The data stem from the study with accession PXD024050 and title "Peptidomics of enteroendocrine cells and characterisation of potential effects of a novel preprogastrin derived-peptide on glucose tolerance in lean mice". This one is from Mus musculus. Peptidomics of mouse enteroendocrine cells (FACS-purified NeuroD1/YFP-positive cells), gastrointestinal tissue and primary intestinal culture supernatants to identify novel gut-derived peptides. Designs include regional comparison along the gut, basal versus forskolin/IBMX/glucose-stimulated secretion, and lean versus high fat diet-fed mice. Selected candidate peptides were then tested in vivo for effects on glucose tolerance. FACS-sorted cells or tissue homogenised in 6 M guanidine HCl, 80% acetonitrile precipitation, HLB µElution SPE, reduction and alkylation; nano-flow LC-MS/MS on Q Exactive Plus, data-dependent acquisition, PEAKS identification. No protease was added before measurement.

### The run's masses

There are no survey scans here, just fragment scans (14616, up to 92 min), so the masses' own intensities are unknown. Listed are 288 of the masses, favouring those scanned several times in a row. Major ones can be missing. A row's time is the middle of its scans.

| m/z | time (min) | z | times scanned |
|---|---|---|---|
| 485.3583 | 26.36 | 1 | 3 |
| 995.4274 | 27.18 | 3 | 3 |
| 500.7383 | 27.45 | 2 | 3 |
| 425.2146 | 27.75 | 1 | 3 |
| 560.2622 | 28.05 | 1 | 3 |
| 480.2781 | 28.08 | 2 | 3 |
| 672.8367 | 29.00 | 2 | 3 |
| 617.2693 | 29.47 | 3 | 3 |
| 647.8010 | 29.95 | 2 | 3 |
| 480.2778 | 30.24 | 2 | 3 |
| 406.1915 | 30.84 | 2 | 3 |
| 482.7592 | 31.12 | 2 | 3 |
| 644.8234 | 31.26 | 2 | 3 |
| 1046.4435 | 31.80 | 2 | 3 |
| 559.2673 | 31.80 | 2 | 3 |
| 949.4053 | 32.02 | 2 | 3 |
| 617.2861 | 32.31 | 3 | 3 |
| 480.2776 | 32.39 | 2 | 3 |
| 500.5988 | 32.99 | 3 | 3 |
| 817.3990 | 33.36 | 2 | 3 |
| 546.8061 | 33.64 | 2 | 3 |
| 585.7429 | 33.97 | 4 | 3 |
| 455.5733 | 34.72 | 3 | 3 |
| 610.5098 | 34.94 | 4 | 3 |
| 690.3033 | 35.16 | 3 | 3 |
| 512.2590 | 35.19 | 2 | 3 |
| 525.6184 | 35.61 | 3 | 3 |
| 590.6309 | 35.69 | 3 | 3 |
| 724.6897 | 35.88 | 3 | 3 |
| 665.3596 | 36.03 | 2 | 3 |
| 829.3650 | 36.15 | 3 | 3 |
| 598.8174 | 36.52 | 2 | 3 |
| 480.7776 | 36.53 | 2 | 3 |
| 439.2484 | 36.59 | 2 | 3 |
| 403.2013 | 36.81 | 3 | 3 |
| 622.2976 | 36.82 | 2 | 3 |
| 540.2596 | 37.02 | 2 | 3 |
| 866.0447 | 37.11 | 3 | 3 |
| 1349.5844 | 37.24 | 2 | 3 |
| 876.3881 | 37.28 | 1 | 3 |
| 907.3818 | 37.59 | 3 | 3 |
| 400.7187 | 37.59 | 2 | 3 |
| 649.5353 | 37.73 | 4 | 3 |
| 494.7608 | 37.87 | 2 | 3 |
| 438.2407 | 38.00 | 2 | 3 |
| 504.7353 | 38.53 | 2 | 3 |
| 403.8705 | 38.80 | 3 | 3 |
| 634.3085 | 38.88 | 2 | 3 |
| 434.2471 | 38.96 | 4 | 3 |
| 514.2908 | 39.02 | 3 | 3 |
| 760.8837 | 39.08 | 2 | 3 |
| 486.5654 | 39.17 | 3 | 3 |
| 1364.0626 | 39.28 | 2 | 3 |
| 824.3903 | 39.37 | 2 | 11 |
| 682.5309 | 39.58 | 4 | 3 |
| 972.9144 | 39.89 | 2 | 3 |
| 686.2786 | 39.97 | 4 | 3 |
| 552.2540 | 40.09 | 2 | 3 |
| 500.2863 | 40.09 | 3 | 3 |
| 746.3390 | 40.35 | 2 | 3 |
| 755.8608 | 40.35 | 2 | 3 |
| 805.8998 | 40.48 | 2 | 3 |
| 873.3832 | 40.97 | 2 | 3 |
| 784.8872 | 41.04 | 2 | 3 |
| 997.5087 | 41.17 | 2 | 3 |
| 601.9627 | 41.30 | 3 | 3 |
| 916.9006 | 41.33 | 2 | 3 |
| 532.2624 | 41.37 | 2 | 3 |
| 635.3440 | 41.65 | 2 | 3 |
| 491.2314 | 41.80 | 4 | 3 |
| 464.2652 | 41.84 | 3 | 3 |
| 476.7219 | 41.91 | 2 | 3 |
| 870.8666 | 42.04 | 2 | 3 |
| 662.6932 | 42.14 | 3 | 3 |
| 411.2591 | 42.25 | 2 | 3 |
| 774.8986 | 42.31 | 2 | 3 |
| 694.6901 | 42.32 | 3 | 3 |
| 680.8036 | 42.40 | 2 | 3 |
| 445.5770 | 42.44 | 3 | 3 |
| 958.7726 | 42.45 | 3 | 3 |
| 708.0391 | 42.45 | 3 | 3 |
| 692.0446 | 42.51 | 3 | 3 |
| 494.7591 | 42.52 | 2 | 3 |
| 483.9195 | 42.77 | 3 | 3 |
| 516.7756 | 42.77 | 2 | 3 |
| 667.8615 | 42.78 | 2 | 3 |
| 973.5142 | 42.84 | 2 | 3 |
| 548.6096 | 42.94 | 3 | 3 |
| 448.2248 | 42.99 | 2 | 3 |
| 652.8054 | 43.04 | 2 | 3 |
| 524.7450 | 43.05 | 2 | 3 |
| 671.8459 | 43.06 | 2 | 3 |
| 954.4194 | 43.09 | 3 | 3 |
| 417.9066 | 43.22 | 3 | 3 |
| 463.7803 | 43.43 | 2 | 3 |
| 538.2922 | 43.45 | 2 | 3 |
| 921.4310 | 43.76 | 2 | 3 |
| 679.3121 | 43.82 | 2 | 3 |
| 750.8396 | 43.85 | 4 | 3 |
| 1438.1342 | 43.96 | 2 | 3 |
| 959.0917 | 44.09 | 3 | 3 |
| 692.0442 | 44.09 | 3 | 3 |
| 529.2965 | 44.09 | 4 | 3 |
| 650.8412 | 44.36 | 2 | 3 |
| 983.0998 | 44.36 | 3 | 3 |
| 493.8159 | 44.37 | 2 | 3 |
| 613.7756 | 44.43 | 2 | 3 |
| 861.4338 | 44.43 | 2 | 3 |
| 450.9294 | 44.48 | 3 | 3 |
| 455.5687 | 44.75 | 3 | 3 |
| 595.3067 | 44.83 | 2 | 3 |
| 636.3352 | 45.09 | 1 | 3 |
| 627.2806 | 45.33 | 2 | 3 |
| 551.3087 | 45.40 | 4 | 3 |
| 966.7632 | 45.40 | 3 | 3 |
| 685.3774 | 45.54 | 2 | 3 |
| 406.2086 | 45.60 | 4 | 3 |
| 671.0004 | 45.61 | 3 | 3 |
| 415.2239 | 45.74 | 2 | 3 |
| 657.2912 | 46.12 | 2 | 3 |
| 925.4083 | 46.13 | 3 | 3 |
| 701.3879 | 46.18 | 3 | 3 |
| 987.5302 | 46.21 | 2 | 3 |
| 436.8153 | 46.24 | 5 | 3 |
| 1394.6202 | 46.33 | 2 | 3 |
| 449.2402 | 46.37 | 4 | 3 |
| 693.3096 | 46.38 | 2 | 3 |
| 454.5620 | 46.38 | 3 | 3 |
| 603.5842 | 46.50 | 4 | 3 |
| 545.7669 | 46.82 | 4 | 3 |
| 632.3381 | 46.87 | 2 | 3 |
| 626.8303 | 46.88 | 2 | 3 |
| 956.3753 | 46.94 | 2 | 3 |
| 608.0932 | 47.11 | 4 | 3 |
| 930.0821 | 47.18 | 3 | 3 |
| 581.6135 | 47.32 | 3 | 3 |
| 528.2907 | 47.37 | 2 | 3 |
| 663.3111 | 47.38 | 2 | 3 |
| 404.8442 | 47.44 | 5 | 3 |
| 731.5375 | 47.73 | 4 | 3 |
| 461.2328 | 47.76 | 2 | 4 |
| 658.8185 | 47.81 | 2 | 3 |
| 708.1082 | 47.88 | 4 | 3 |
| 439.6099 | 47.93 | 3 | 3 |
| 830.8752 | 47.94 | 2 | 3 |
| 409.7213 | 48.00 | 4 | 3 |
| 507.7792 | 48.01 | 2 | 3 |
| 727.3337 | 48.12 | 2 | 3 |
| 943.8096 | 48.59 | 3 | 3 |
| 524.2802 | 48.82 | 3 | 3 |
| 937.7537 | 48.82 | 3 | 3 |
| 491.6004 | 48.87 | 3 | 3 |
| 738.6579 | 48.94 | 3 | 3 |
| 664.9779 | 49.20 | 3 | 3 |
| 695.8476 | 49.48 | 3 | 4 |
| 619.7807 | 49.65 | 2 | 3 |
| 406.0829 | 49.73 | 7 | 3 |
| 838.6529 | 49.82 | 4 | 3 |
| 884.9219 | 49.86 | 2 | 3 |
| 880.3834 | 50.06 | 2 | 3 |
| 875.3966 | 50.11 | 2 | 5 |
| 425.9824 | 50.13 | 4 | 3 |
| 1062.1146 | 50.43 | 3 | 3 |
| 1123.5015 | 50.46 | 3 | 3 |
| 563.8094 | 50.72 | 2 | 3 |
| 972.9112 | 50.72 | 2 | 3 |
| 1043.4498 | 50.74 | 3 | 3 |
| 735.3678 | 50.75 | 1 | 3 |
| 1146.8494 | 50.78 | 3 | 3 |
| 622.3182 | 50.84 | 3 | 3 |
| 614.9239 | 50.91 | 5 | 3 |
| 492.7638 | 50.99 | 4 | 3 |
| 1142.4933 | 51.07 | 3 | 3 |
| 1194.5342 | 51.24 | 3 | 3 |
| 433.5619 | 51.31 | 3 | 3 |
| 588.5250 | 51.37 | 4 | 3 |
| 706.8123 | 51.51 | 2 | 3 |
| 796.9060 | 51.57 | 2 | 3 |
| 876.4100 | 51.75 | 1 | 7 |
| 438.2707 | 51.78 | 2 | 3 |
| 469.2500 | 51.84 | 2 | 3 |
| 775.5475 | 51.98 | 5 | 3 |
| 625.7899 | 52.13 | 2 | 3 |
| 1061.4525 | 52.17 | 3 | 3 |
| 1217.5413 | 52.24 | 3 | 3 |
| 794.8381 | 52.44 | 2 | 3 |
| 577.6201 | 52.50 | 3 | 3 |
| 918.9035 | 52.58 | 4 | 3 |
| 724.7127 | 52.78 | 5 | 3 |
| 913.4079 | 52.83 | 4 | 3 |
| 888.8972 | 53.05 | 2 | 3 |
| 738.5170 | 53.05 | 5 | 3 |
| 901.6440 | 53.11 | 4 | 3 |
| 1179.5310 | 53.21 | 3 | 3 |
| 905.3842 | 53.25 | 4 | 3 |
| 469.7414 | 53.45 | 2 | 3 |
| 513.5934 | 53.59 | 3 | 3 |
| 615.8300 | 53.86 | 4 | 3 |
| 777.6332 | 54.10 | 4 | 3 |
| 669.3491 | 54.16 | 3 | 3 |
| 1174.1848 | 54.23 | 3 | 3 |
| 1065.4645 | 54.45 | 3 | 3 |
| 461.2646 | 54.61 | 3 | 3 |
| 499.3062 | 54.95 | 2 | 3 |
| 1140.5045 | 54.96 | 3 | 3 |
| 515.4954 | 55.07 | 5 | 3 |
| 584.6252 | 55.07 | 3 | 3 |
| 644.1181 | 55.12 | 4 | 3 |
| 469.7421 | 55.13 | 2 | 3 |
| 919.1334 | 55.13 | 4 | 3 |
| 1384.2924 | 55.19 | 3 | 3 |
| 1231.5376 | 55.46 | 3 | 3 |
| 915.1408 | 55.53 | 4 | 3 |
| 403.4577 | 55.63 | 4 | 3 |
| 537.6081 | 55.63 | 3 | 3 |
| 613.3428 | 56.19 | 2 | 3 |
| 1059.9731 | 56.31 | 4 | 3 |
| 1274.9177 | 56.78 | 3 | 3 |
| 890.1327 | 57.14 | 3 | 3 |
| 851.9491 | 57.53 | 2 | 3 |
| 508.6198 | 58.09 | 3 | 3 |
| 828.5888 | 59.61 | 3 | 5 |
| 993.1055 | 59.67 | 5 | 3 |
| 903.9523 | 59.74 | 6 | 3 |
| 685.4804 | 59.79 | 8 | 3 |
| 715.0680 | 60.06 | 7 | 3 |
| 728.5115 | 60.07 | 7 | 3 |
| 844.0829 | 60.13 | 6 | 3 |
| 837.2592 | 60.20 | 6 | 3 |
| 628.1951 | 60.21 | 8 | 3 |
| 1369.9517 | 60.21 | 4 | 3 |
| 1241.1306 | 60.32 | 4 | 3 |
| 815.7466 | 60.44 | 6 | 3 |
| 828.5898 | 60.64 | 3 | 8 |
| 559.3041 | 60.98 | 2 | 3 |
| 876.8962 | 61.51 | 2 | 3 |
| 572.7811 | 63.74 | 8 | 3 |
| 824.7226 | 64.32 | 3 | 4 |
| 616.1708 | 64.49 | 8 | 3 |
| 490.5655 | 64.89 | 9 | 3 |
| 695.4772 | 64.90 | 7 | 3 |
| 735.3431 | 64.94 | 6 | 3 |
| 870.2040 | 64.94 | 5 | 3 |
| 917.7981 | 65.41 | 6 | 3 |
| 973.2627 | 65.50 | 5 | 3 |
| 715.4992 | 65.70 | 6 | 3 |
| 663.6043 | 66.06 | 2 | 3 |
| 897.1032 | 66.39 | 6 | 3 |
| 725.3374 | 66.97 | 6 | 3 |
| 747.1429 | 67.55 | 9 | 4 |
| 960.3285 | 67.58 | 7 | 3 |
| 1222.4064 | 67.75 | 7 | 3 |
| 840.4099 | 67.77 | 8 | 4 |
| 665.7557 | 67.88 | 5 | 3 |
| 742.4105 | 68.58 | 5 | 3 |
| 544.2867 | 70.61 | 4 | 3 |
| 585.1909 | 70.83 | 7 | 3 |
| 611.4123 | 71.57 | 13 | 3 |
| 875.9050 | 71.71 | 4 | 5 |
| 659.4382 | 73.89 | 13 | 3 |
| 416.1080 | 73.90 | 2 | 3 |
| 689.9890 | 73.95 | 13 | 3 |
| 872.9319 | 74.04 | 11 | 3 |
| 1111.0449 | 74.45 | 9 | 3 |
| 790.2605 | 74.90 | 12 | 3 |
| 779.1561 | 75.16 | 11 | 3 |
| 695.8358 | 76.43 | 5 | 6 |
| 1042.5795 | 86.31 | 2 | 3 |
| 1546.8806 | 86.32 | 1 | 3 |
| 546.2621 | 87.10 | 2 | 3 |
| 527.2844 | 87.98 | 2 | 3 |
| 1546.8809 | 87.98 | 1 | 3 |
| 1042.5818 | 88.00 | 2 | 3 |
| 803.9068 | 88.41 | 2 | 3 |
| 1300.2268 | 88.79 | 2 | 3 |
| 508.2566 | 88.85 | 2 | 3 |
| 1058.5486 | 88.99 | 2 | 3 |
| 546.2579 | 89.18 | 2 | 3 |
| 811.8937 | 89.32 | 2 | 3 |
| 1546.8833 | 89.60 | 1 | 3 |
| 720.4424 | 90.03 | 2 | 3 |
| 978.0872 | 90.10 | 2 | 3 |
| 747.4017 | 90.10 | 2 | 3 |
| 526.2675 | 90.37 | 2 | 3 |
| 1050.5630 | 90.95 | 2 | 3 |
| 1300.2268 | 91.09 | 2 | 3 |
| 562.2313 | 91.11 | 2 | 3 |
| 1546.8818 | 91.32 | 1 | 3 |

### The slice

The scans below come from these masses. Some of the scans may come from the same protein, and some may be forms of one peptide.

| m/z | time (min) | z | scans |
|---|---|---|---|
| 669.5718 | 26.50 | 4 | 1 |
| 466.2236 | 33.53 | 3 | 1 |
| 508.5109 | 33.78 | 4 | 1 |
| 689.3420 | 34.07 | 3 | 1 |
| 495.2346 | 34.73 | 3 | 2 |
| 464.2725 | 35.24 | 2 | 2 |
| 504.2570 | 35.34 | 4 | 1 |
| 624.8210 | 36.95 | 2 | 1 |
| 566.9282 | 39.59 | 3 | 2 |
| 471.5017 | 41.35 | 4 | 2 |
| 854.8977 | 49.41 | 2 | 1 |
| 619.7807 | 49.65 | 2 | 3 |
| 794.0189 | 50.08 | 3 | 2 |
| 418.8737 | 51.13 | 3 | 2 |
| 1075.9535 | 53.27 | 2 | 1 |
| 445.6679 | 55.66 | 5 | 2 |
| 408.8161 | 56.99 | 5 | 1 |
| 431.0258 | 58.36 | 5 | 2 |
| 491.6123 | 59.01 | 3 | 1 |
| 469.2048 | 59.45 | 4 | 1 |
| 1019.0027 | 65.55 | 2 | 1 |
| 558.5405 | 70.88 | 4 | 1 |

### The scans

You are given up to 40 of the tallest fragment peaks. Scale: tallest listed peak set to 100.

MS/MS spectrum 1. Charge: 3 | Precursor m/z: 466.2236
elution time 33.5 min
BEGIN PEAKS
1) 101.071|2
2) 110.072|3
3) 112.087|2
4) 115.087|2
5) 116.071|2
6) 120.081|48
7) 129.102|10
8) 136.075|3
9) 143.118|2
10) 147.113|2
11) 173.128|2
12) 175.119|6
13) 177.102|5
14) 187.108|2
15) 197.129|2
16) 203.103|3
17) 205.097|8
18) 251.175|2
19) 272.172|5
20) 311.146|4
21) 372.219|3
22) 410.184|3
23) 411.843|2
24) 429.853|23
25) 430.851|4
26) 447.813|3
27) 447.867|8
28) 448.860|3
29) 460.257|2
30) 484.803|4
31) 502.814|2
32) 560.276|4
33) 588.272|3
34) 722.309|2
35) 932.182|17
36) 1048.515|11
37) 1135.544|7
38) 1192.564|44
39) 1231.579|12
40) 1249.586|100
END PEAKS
Interpreted peaks:
  175.12 y1
  560.28 y5
  1048.52 y10
  1135.54 y11
  1192.56 y12
  1249.59 y13
  205.10 b2
  588.27 y12-NH3++
  1231.58 y13-H2O
  177.10 a2
  112.09 imm R-NH3
  120.08 imm F
Leading candidate: FGGSGTSSRPSSNR
Probability correct: 90%
Other candidates: none found
Protein: Vimentin (Vim, P20152)

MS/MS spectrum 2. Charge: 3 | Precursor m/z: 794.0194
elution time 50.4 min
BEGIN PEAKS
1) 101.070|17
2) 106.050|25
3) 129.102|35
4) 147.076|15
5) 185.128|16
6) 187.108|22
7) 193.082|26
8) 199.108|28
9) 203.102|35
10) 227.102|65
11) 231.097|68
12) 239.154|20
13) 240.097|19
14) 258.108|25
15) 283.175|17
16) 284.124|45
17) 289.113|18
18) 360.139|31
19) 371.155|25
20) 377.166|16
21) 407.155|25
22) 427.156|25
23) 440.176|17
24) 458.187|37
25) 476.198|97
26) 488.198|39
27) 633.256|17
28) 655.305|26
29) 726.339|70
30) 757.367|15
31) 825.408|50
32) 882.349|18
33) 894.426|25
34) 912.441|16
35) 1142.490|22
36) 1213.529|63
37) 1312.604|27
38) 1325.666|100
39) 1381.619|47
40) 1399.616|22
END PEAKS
Interpreted peaks:
  106.05 y1
  193.08 y2
  476.20 y5
  882.35 y9
  231.10 b2
  360.14 b3
  488.20 b4
  1142.49 b10
  1213.53 b11
  1312.60 b12
  1399.62 b13
  458.19 y5-H2O
  1381.62 b13-H2O
  203.10 a2
  187.11 internal-VS
  199.11 internal-PE-CO
  227.10 internal-PE
  240.10 internal-EQ-H2O
  258.11 internal-EQ
  283.18 internal-PGK
  284.12 internal-PEG
  371.16 internal-PEGS
  407.16 internal-SFGD
  655.31 internal-PGKEDQ
  101.07 imm Q
Leading candidate: TEEQPGKEDQAVSVSFGDPEGSS
Probability correct: 99%
Other candidates: none found
Protein: Alpha-defensin 23 (Defa23, Q5G866)

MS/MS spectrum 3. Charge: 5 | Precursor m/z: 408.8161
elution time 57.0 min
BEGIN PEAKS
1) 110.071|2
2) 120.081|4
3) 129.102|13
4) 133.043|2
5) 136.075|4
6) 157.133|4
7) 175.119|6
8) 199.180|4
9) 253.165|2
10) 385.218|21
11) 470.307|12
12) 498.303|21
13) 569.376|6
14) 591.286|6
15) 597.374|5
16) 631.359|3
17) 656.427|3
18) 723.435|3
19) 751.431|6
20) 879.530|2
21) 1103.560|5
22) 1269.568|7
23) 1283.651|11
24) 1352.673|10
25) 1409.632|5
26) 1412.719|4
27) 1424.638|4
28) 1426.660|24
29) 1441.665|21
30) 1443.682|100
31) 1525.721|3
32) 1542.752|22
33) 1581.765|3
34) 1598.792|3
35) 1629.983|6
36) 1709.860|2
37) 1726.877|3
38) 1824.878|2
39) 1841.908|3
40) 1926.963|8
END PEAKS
Interpreted peaks:
  175.12 y1
  1283.65 y9
  1443.68 y10
  1542.75 y11
  1926.96 y14
  385.22 b3
  498.30 b4
  597.37 b5
  1103.56 y8-NH3
  1426.66 y10-NH3
  1525.72 y11-NH3
  253.17 b2-NH3
  470.31 a4
  569.38 a5
  133.04 imm C(cam)
  136.08 imm Y
Leading candidate: LRDLVC[Carbamidomethyl]YC[Carbamidomethyl]RKRGC[Carbamidomethyl]KR
Probability correct: 90%
Other candidates: none found
Protein: Alpha-defensin 9 (Defa9, P50707) (or a close relative)

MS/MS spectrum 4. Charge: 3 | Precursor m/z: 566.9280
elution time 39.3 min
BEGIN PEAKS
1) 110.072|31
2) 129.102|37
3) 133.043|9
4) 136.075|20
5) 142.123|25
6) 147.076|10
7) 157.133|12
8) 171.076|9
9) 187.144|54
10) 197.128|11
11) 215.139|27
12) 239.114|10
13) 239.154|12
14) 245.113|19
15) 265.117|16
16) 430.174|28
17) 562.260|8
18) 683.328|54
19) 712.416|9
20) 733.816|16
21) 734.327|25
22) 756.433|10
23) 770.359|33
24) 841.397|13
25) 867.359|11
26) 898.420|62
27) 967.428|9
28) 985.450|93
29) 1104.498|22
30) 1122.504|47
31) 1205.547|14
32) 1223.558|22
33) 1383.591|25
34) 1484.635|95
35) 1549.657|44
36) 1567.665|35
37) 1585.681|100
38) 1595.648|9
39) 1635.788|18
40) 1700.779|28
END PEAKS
Interpreted peaks:
  430.17 y4
  683.33 y6
  770.36 y7
  841.40 y8
  898.42 y9
  985.45 y10
  1122.50 y11
  1223.56 y12
  1383.59 y13
  1484.64 y14
  1585.68 y15
  215.14 b2
  1104.50 y11-H2O
  1205.55 y12-H2O
  733.82 y14-H2O++
  1567.67 y15-H2O
  197.13 b2-H2O
  187.14 a2
  239.11 internal-TH
  110.07 imm H
  133.04 imm C(cam)
Leading candidate: ITTC[Carbamidomethyl]THSGASPRPPC[Carbamidomethyl]G
Probability correct: 99%
Other candidates: none found
Protein: Angiogenin-4 (Ang4, Q3TMQ6)

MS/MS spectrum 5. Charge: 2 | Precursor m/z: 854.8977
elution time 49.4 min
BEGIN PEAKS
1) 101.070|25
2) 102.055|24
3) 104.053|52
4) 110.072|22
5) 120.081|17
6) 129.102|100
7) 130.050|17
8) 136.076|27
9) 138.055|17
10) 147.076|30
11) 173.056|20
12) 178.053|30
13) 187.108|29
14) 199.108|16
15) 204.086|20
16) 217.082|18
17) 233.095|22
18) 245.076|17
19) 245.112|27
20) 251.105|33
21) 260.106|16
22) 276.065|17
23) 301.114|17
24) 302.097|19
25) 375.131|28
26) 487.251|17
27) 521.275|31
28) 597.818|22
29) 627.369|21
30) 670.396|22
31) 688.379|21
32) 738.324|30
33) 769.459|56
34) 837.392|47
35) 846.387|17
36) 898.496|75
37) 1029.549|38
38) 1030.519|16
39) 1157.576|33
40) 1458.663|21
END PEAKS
Interpreted peaks:
  251.11 y2
  670.40 b7
  769.46 b8
  898.50 b9
  1029.55 b10
  1157.58 b11
  1458.66 b14
  102.06 y1-H2O
  233.10 y2-H2O
  846.39 precursor-NH3++
  301.11 internal-QGD
  302.10 internal-GDE
  101.07 imm Q
  104.05 imm M
Leading candidate: KIQGGSVVEMQGDEMT
Probability correct: 90%
Other candidates: none found
Protein: Isocitrate dehydrogenase [NADP] cytoplasmic (Idh1, O88844)

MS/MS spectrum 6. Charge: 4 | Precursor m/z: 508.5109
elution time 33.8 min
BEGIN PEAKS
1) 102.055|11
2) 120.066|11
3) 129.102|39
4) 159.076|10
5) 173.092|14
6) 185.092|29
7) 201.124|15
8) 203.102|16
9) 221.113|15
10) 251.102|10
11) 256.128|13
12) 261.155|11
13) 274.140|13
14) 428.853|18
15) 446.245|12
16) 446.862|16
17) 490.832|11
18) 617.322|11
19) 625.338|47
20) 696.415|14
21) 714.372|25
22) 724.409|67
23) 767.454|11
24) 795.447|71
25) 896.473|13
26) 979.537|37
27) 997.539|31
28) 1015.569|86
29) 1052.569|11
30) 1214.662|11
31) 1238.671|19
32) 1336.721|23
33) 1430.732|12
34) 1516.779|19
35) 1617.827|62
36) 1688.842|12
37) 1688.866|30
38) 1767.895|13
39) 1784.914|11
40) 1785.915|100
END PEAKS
Interpreted peaks:
  1214.66 y12
  1516.78 y15
  1617.83 y16
  1688.87 y17
  1785.92 y18
  159.08 b2
  129.10 y1-H2O
  201.12 y2-NH3
  1767.90 y18-H2O
  256.13 internal-SPA
Leading candidate: ASSPATSSQGKKGQGAQNQAK
Probability correct: 90%
Other candidates: none found
Protein: Ribosome-binding protein 1 (Rrbp1, Q99PL5)

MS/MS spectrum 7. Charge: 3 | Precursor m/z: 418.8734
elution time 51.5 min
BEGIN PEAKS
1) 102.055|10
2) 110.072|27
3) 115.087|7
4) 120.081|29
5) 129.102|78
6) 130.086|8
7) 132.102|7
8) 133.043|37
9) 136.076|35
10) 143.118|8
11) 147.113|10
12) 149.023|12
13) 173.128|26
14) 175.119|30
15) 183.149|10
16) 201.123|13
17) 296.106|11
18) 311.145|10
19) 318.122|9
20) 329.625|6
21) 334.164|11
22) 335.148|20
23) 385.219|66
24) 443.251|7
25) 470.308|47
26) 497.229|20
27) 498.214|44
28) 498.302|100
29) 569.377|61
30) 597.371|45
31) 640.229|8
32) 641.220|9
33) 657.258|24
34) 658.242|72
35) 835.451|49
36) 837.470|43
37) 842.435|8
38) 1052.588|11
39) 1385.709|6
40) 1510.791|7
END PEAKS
Against scan 3, this peptide measures about 785.45 Da lighter. Recurring here: scan 3's b3, b4, b5 and y1. Shifted by that mass: scan 3's y9 to 498.21 (y3 here), y10 to 658.24 (y4 here).
Interpreted peaks:
  175.12 y1
  335.15 y2
  498.21 y3
  658.24 y4
  329.63 y4++
  385.22 b3
  498.30 b4
  597.37 b5
  318.12 y2-NH3
  640.23 y4-H2O
  641.22 y4-NH3
  470.31 a4
  569.38 a5
  133.04 imm C(cam)
  136.08 imm Y
Leading candidate: LRDLVC[Carbamidomethyl]YC[Carbamidomethyl]R
Probability correct: 99%
Other candidates: none found
Protein: Alpha-defensin 9 (Defa9, P50707) (or a close relative)

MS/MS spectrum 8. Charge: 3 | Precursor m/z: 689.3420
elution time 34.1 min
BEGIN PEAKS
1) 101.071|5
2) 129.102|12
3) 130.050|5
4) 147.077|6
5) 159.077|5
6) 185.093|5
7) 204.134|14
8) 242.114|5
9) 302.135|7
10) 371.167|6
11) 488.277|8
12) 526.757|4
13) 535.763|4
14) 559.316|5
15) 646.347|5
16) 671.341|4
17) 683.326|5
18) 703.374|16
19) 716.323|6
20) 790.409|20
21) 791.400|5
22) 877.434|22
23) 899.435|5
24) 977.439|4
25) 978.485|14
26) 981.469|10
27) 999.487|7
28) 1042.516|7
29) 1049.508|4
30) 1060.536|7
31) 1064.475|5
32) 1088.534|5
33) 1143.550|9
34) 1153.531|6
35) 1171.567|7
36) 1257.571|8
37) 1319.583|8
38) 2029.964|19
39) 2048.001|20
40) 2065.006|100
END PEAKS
Interpreted peaks:
  204.13 y2
  488.28 y6
  559.32 y7
  646.35 y8
  703.37 y9
  790.41 y10
  877.43 y11
  978.49 y12
  1049.51 y13
  671.34 b6
  1088.53 b11
  129.10 y1-H2O
  899.44 b9-NH3
  999.49 b10-H2O
  535.76 b11-H2O++
  1171.57 b12-H2O
  1060.54 a11
  683.33 precursor-H2O+++
Leading candidate: [Acetyl]-ASRKEGTGSTATSSGSAGGAVGK
Probability correct: 90%
Other candidates: none found
Protein: Eukaryotic translation initiation factor 3 subunit H (Eif3h, Q91WK2)

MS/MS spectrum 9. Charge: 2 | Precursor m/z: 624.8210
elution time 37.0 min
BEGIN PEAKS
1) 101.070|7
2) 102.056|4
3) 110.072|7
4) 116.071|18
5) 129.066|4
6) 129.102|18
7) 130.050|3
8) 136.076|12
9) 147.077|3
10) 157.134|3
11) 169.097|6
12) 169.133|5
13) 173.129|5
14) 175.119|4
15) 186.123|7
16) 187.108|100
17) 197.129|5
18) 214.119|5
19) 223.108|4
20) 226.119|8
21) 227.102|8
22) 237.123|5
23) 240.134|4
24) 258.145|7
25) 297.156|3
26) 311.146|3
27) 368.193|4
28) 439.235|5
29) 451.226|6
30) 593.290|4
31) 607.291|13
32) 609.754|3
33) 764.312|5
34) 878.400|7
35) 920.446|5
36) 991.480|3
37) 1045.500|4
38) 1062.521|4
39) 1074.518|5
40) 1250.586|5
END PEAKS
Interpreted peaks:
  187.11 y2
  258.15 y3
  214.12 b2
  920.45 b12
  991.48 b13
  1062.52 b14
  169.10 y2-H2O
  240.13 y3-H2O
  607.29 b8-NH3
  1045.50 b14-NH3
  186.12 a2
  101.07 internal-GA-CO
  129.07 internal-GA
  226.12 internal-GPA
  297.16 internal-PAAG
  368.19 internal-PAAGA
Leading candidate: NVGAGGPAPAAGAAPA
Probability correct: 90%
Other candidates: none found
Protein: Large ribosomal subunit protein P1 (Rplp1, P47955)

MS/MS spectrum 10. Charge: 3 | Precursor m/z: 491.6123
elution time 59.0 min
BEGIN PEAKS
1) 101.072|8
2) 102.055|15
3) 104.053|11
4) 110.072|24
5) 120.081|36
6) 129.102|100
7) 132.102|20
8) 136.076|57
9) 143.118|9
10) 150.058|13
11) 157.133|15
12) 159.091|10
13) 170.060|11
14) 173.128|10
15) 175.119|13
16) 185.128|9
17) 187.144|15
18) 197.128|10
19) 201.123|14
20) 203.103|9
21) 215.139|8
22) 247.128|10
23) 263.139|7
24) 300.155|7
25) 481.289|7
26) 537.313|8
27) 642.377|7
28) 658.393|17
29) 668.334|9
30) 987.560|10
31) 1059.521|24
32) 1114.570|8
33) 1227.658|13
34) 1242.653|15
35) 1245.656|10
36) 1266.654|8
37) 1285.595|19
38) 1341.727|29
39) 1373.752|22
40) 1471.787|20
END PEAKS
Interpreted peaks:
  132.10 y1
  247.13 y2
  1245.66 y10
  1373.75 y11
  1341.73 b11
  102.06 imm E
Leading candidate: VKEEIKKELEDL
Probability correct: 90%
Other candidates: none found
Protein: Apolipoprotein A-IV (Apoa4, P06728)

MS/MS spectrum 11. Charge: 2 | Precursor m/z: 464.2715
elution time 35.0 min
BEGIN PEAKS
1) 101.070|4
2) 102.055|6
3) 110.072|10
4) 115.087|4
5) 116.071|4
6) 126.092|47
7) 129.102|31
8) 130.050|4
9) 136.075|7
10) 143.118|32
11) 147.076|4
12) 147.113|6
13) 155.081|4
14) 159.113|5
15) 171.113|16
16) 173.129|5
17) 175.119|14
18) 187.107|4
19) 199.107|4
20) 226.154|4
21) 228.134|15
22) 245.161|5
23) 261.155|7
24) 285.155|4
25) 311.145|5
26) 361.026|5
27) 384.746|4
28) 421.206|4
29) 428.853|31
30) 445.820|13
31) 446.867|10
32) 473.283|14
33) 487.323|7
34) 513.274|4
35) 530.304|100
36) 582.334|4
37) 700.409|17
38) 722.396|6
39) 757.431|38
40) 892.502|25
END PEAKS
Interpreted peaks:
  473.28 y4
  530.30 y5
  700.41 y7
  757.43 y8
  171.11 b2
  228.13 b3
  513.27 y5-NH3
  143.12 a2
  285.16 internal-GLN
Leading candidate: GLGLGGLNRA
Probability correct: 80%
Other candidates: none found

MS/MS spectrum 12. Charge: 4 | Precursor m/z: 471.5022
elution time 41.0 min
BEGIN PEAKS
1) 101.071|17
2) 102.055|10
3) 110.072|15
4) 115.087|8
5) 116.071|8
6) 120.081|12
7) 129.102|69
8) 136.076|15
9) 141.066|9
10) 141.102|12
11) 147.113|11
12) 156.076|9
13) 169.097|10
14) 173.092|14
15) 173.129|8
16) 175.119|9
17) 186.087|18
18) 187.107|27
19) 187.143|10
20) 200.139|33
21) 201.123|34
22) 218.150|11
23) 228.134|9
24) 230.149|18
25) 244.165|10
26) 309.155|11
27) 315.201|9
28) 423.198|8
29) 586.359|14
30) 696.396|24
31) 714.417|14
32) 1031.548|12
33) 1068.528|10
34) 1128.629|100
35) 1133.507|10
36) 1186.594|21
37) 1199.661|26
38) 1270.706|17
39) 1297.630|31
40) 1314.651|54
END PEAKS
Interpreted peaks:
  147.11 y1
  218.15 y2
  1128.63 y10
  1199.66 y11
  1270.71 y12
  186.09 b3
  129.10 y1-H2O
  200.14 y2-H2O
  201.12 y2-NH3
  423.20 b6-H2O
  102.06 imm E
Leading candidate: GGAAPSTAAAPAEEKKVEAK
Probability correct: 90%
Other candidates: none found
Protein: Large ribosomal subunit protein P1 (Rplp1, P47955)

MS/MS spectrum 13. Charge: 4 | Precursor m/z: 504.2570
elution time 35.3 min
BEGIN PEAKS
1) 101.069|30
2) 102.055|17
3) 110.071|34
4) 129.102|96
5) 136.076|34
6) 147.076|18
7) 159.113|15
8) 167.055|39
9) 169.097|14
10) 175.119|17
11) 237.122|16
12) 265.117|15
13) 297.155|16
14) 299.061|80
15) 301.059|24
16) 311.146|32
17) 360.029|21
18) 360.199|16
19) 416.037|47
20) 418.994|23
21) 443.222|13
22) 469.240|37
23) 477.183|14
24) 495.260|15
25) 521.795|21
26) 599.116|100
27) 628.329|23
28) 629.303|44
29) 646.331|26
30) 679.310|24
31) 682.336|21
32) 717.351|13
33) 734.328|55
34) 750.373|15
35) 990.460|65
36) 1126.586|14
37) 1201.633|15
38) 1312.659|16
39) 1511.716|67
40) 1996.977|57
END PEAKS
Interpreted peaks:
  1201.63 y12
  629.30 y19+++
  443.22 b5
  1126.59 b11
  1312.66 b13
  129.10 y1-H2O
  169.10 b2-NH3
  297.16 b3-H2O
  101.07 imm Q
  102.06 imm E
Leading candidate: KGEGAQNQGKKGEGAQNQGK
Probability correct: 85%
Other candidates: none found
Protein: Ribosome-binding protein 1 (Rrbp1, Q99PL5)

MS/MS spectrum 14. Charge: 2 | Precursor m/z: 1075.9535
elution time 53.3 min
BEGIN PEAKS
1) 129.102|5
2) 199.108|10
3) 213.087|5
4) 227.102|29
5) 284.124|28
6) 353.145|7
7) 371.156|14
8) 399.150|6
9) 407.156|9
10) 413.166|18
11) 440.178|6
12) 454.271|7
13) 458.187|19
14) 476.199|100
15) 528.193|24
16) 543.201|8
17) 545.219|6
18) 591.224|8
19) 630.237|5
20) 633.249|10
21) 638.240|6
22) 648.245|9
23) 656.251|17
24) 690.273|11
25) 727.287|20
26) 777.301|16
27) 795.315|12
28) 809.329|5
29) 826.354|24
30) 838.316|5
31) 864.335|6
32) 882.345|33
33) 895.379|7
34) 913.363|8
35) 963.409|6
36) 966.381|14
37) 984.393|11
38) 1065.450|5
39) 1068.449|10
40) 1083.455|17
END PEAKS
Interpreted peaks:
  476.20 y5
  591.22 y6
  648.25 y7
  795.32 y8
  882.35 y9
  1068.45 y11
  913.36 b8
  984.39 b9
  1083.46 b10
  458.19 y5-H2O
  630.24 y7-H2O
  777.30 y8-H2O
  864.34 y9-H2O
  963.41 y10-H2O
  966.38 b9-H2O
  1065.45 b10-H2O
  199.11 internal-PE-CO
  213.09 internal-DP
  227.10 internal-PE
  284.12 internal-PGE
  371.16 internal-PEGS
  399.15 internal-GDPE
  407.16 internal-SFGD
  413.17 internal-PGEE
  528.19 internal-PGEED
  656.25 internal-PGEEDQ
Leading candidate: EQPGEEDQAVSVSFGDPEGSS
Probability correct: 85%
Other candidates: none found
Protein: Alpha-defensin 9 (Defa9, P50707)

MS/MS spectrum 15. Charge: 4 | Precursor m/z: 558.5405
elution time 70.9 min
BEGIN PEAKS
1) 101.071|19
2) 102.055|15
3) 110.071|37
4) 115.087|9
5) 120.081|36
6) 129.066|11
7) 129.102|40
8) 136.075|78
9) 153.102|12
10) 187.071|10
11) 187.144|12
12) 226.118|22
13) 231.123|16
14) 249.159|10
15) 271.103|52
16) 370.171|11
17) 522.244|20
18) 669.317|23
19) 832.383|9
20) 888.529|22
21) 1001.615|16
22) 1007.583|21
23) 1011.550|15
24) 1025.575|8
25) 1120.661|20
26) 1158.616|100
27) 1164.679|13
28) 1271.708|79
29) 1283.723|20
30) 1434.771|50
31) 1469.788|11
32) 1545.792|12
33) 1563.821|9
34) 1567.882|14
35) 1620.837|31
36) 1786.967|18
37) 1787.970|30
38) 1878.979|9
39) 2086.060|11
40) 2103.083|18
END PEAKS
Interpreted peaks:
  271.10 y2
  1011.55 y8
  1158.62 y9
  1271.71 y10
  1434.77 y11
  1563.82 y12
  1620.84 y13
  2103.08 y18
  129.07 b2
  226.12 b3
  1545.79 y12-H2O
  2086.06 y18-NH3
  101.07 a2
  187.07 internal-GE
  370.17 internal-PQGS
  102.06 imm E
  110.07 imm H
  120.08 imm F
  136.08 imm Y
Leading candidate: GAPQGSLGEYLFERLTLKHD
Probability correct: 90%
Other candidates: none found
Protein: Ferritin light chain 1 (Ftl1, P29391)

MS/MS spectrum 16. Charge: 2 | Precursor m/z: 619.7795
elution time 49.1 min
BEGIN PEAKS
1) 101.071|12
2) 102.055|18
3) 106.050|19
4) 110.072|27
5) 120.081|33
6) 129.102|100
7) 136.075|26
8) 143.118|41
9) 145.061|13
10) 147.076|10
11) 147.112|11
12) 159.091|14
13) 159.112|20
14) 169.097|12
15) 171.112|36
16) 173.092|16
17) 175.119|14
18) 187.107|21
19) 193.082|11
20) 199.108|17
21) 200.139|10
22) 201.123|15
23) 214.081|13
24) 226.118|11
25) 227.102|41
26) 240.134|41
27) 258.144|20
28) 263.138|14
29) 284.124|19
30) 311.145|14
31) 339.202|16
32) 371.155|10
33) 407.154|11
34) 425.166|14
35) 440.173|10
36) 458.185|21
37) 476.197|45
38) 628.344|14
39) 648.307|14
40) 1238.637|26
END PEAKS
Compared with scan 2, this peptide measures about 1141.49 Da lighter. Shared peaks include scan 2's y1, y2 and y5. Shifted by that mass: that scan's b12 to 171.11 (b2 here).
Interpreted peaks:
  106.05 y1
  193.08 y2
  476.20 y5
  171.11 b2
  258.14 b3
  458.19 y5-H2O
  240.13 b3-H2O
  339.20 b4-H2O
  143.12 a2
  284.12 internal-PEG
  371.16 internal-PEGS
  407.15 internal-SFGD
  102.06 imm E
  120.08 imm F
Leading candidate: AVSVSFGDPEGSS
Probability correct: 90%
Other candidates: none found
Protein: Alpha-defensin 9 (Defa9, P50707) (or a close relative)

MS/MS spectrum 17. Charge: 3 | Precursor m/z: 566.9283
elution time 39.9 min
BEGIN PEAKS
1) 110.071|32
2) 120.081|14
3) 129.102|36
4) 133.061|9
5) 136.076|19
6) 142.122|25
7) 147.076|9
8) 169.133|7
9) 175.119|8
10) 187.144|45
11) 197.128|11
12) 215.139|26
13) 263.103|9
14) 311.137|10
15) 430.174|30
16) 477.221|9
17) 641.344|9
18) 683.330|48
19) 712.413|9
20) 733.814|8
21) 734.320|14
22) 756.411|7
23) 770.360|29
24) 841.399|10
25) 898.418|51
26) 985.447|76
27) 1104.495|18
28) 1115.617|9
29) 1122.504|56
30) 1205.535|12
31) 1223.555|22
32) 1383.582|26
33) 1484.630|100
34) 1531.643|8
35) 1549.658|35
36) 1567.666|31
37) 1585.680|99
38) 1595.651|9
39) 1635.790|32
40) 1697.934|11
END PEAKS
The same precursor as scan 4. Recurring here: that scan's y8, y9, y10, y11, y12, y13, y14 and y15.
Interpreted peaks:
  430.17 y4
  683.33 y6
  770.36 y7
  841.40 y8
  898.42 y9
  985.45 y10
  1122.50 y11
  1223.56 y12
  1383.58 y13
  1484.63 y14
  1585.68 y15
  215.14 b2
  1104.50 y11-H2O
  1205.54 y12-H2O
  733.81 y14-H2O++
  1567.67 y15-H2O
  197.13 b2-H2O
  187.14 a2
  110.07 imm H
  734.32 y14-H2O++ 13C
Leading candidate: ITTC[Carbamidomethyl]THSGASPRPPC[Carbamidomethyl]G
Probability correct: 99%
Other candidates: none found
Protein: Angiogenin-4 (Ang4, Q3TMQ6)

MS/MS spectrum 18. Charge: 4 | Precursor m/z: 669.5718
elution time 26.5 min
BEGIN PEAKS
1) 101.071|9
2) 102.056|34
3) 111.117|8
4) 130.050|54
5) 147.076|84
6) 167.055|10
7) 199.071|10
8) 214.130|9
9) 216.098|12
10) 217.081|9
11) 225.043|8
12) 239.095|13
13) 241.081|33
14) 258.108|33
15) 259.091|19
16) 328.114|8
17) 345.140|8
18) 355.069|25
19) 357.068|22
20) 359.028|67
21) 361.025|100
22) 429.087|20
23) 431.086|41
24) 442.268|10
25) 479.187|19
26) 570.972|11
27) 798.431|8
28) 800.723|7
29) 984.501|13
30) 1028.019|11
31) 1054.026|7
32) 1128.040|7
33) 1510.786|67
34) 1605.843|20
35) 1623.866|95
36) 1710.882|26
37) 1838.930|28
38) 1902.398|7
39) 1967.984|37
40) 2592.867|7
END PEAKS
Interpreted peaks:
  147.08 y1
  214.13 b2
  1510.79 b13
  1623.87 b14
  1710.88 b15
  570.97 b15+++
  1967.98 b17
  984.50 b17++
  1028.02 b18++
  800.72 b21+++
  130.05 y1-NH3
  258.11 y2-H2O
  259.09 y2-NH3
  1605.84 b14-H2O
  199.07 internal-ES-H2O
  216.10 internal-SQ
  217.08 internal-ES
  345.14 internal-SQE
  101.07 imm Q
  102.06 imm E
Leading candidate: GRPKKLEKEEEEGISQESSEEEQ
Probability correct: 90%
Other candidates: none found
Protein: High mobility group protein HMG-I/HMG-Y (Hmga1, P17095)

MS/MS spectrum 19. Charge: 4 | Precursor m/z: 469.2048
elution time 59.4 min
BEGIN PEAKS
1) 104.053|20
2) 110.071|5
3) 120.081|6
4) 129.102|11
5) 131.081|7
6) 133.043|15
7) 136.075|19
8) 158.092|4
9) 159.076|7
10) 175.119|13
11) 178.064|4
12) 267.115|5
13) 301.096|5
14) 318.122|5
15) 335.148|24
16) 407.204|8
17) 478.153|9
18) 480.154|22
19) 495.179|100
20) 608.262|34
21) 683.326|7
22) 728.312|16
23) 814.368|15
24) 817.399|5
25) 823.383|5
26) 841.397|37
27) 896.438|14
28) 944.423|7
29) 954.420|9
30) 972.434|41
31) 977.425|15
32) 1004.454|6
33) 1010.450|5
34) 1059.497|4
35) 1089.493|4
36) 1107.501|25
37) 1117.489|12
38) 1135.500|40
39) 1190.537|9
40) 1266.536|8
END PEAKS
Interpreted peaks:
  175.12 y1
  335.15 y2
  495.18 y3
  608.26 y4
  159.08 b2
  728.31 b7
  841.40 b8
  972.43 b9
  1135.50 b10
  1266.54 b11
  158.09 y1-NH3
  318.12 y2-NH3
  478.15 y3-NH3
  301.10 b3-H2O
  823.38 b8-H2O
  954.42 b9-H2O
  1117.49 b10-H2O
  131.08 a2
  1107.50 a10
  104.05 imm M
  110.07 imm H
  133.04 imm C(cam)
  136.08 imm Y
Leading candidate: GTC[Carbamidomethyl]SKGHLMYMLC[Carbamidomethyl]C[Carbamidomethyl]R
Probability correct: 99%
Other candidates: none found
Protein: a variant or close relative of Alpha-defensin 9 (Defa9, P50707)

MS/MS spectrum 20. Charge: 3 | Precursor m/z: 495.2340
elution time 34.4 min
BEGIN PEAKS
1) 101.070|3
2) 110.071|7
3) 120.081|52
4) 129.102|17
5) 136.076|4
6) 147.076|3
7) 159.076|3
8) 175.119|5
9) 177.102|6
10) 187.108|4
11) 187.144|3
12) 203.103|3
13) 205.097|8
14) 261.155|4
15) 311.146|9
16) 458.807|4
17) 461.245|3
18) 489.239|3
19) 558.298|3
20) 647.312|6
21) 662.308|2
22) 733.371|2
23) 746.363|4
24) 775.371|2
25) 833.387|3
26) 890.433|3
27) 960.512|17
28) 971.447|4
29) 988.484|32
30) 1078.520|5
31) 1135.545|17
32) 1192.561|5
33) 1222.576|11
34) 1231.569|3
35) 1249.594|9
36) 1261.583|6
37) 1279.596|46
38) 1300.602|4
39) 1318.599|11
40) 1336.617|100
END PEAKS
Relative to scan 1, this peptide measures about 87.03 Da heavier. Recurring here: scan 1's b2. Moved by the same mass: scan 1's y5 to 647.31 (y6 here), y10 to 1135.55 (y11 here), y11 to 1222.58 (y12 here), y12 to 1279.60 (y13 here), y13 to 1336.62 (y14 here).
Interpreted peaks:
  647.31 y6
  890.43 y8
  489.24 y9++
  1078.52 y10
  1135.55 y11
  1222.58 y12
  1279.60 y13
  1336.62 y14
  205.10 b2
  1261.58 y13-H2O
  1318.60 y14-H2O
  177.10 a2
  159.08 internal-GT
  120.08 imm F
Leading candidate: FGGSGTSSRPSSNRS
Probability correct: 99%
Other candidates: none found
Protein: Vimentin (Vim, P20152)

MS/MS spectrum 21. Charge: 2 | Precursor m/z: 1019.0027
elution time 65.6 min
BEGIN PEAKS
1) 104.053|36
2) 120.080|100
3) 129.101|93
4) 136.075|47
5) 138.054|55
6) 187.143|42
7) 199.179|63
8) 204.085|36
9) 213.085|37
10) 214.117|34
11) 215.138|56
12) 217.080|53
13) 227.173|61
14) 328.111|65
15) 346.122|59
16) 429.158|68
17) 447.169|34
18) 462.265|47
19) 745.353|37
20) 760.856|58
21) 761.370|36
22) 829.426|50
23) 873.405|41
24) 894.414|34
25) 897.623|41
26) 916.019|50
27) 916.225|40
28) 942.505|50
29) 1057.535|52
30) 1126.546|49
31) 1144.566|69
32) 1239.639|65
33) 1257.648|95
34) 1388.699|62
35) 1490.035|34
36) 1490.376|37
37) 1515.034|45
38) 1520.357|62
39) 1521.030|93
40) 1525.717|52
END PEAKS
Interpreted peaks:
  227.17 b2
  829.43 b7
  942.51 b8
  1057.54 b9
  1144.57 b10
  1257.65 b11
  1388.70 b12
  1126.55 b10-H2O
  1239.64 b11-H2O
  199.18 a2
  328.11 internal-TDE-H2O
  346.12 internal-TDE
  447.17 internal-TDET
  104.05 imm M
Leading candidate: LLESKEELDSLMTDETIA
Probability correct: 90%
Other candidates: none found
Protein: Small COPII coat GTPase SAR1B (Sar1b, Q9CQC9)

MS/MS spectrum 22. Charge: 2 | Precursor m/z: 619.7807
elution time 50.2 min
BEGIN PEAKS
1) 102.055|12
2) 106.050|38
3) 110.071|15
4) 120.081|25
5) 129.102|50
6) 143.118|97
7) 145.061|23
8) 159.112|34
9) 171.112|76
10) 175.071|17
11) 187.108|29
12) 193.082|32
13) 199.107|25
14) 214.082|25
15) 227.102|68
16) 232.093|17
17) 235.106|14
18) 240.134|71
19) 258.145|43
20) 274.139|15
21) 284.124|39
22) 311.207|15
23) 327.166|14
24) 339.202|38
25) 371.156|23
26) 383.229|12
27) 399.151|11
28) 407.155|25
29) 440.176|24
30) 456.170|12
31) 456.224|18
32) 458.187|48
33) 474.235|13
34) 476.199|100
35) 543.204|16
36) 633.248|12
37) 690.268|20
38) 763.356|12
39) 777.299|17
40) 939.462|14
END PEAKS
The same precursor as scan 16. Recurring here: that scan's b2, b3, y1, y2 and y5.
Interpreted peaks:
  106.05 y1
  193.08 y2
  476.20 y5
  171.11 b2
  258.15 b3
  763.36 b8
  175.07 y2-H2O
  232.09 y3-H2O
  458.19 y5-H2O
  777.30 y8-H2O
  240.13 b3-H2O
  339.20 b4-H2O
  143.12 a2
  145.06 internal-GS
  159.11 internal-VS-CO
  187.11 internal-VS
  199.11 internal-PE-CO
  227.10 internal-PE
  235.11 internal-SF
  274.14 internal-SVS
  284.12 internal-PEG
  371.16 internal-PEGS
  399.15 internal-GDPE
  407.16 internal-SFGD
  102.06 imm E
  120.08 imm F
Leading candidate: AVSVSFGDPEGSS
Probability correct: 90%
Other candidates: none found
Protein: Alpha-defensin 9 (Defa9, P50707) (or a close relative)

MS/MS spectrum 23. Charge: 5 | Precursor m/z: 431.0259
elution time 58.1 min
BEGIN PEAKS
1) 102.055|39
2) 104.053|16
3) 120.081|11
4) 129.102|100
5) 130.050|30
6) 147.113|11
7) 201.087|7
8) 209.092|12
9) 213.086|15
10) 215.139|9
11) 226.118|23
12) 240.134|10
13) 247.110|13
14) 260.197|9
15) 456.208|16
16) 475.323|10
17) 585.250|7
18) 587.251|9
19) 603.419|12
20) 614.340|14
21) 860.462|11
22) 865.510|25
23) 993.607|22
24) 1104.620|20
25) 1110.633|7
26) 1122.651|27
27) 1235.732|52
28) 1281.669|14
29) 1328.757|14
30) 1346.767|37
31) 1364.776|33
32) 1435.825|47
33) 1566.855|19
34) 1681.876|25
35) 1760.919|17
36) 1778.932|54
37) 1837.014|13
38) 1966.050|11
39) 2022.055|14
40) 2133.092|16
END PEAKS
Interpreted peaks:
  147.11 y1
  1778.93 y15
  2022.06 y17
  129.10 y1-H2O
  1760.92 y15-H2O
  102.06 a1
  104.05 imm M
  120.08 imm F
Leading candidate: EDKQMTLESILQGFPRMK
Probability correct: 45%
Other candidates: EAM[Oxidation]EKVPWIPLDPLAPDLT (prob. 20%)
Protein: Somatoliberin (Ghrh, P16043), if the peptide is right

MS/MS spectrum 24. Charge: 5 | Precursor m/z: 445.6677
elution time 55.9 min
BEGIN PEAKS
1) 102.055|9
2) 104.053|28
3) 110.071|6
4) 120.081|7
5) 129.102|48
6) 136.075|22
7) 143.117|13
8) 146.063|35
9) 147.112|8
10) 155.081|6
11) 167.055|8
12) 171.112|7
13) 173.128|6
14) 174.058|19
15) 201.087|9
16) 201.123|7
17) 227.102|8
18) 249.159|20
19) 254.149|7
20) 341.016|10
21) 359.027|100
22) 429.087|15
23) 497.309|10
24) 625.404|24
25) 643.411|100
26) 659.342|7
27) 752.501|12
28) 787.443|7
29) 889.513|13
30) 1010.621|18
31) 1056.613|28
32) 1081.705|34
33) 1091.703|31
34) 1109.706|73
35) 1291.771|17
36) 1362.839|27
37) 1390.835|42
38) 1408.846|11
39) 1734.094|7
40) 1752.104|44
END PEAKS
Interpreted peaks:
  147.11 y1
  643.41 y6
  1752.10 y16
  174.06 b1
  129.10 y1-H2O
  625.40 y6-H2O
  1734.09 y16-H2O
  146.06 a1
  254.15 internal-VPG
  497.31 internal-PGTLK
  102.06 imm E
  104.05 imm M
Leading candidate: [Acetyl]-MEAVPEKKKKVATVPGTLKK
Probability correct: 60%
Other candidates: none found
Protein: Large ribosomal subunit protein uL30 (Rpl7, P14148), if the peptide is right

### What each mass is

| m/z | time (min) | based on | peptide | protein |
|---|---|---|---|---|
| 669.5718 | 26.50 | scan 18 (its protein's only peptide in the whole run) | GRPKKLEKEEEEGISQESSEEEQ | Hmga1 (rests on one peptide) |
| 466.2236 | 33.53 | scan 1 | FGGSGTSSRPSSNR | Vim |
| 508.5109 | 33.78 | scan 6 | ASSPATSSQGKKGQGAQNQAK | Rrbp1 |
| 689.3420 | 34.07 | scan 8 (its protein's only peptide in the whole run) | [Acetyl]-ASRKEGTGSTATSSGSAGGAVGK | Eif3h (rests on one peptide) |
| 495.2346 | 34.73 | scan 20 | FGGSGTSSRPSSNRS | Vim |
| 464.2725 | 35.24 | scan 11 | GLGLGGLNRA (uncertain) | - |
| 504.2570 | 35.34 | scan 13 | KGEGAQNQGKKGEGAQNQGK | Rrbp1 |
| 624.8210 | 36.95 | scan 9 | NVGAGGPAPAAGAAPA | Rplp1 |
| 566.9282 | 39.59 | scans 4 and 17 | ITTC[Carbamidomethyl]THSGASPRPPC[Carbamidomethyl]G | Ang4 |
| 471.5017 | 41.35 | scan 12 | GGAAPSTAAAPAEEKKVEAK | Rplp1 |
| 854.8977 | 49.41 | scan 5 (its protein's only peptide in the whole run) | KIQGGSVVEMQGDEMT | Idh1 (rests on one peptide) |
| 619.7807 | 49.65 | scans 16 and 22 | AVSVSFGDPEGSS | Defa9 (or a close relative) |
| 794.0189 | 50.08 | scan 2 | TEEQPGKEDQAVSVSFGDPEGSS | Defa23 |
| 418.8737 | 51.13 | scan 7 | LRDLVC[Carbamidomethyl]YC[Carbamidomethyl]R | Defa9 (or a close relative) |
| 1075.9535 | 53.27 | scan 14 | EQPGEEDQAVSVSFGDPEGSS | Defa9 |
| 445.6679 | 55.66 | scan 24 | [Acetyl]-MEAVPEKKKKVATVPGTLKK (uncertain) | Rpl7, if the peptide is right |
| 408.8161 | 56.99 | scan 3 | LRDLVC[Carbamidomethyl]YC[Carbamidomethyl]RKRGC[Carbamidomethyl]KR | Defa9 (or a close relative) |
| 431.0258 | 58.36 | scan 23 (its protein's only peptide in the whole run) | EDKQMTLESILQGFPRMK (only a guess) | Ghrh, if the peptide is right (rests on one peptide) |
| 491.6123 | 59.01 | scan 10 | VKEEIKKELEDL | Apoa4 |
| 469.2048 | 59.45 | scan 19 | GTC[Carbamidomethyl]SKGHLMYMLC[Carbamidomethyl]C[Carbamidomethyl]R | a variant or close relative of Defa9 |
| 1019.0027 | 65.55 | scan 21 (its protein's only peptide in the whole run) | LLESKEELDSLMTDETIA | Sar1b (rests on one peptide) |
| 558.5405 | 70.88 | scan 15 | GAPQGSLGEYLFERLTLKHD | Ftl1 |

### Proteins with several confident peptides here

- Scans 1 and 20: 2 peptides of Vimentin (Vim, P20152). These scans cover residues 15-29 of its 466 residues.
- Scans 3, 7, 14, 16, 19 and 22: 5 peptides of Alpha-defensin 9 (Defa9, P50707) or of its close relatives.
- Scans 6 and 13: 2 peptides of Ribosome-binding protein 1 (Rrbp1, Q99PL5). These scans cover residues 189-209 and 270-289 of its 1605 residues.
- Scans 9 and 12: 2 peptides of Large ribosomal subunit protein P1 (Rplp1, P47955). These scans cover residues 62-97 of its 114 residues.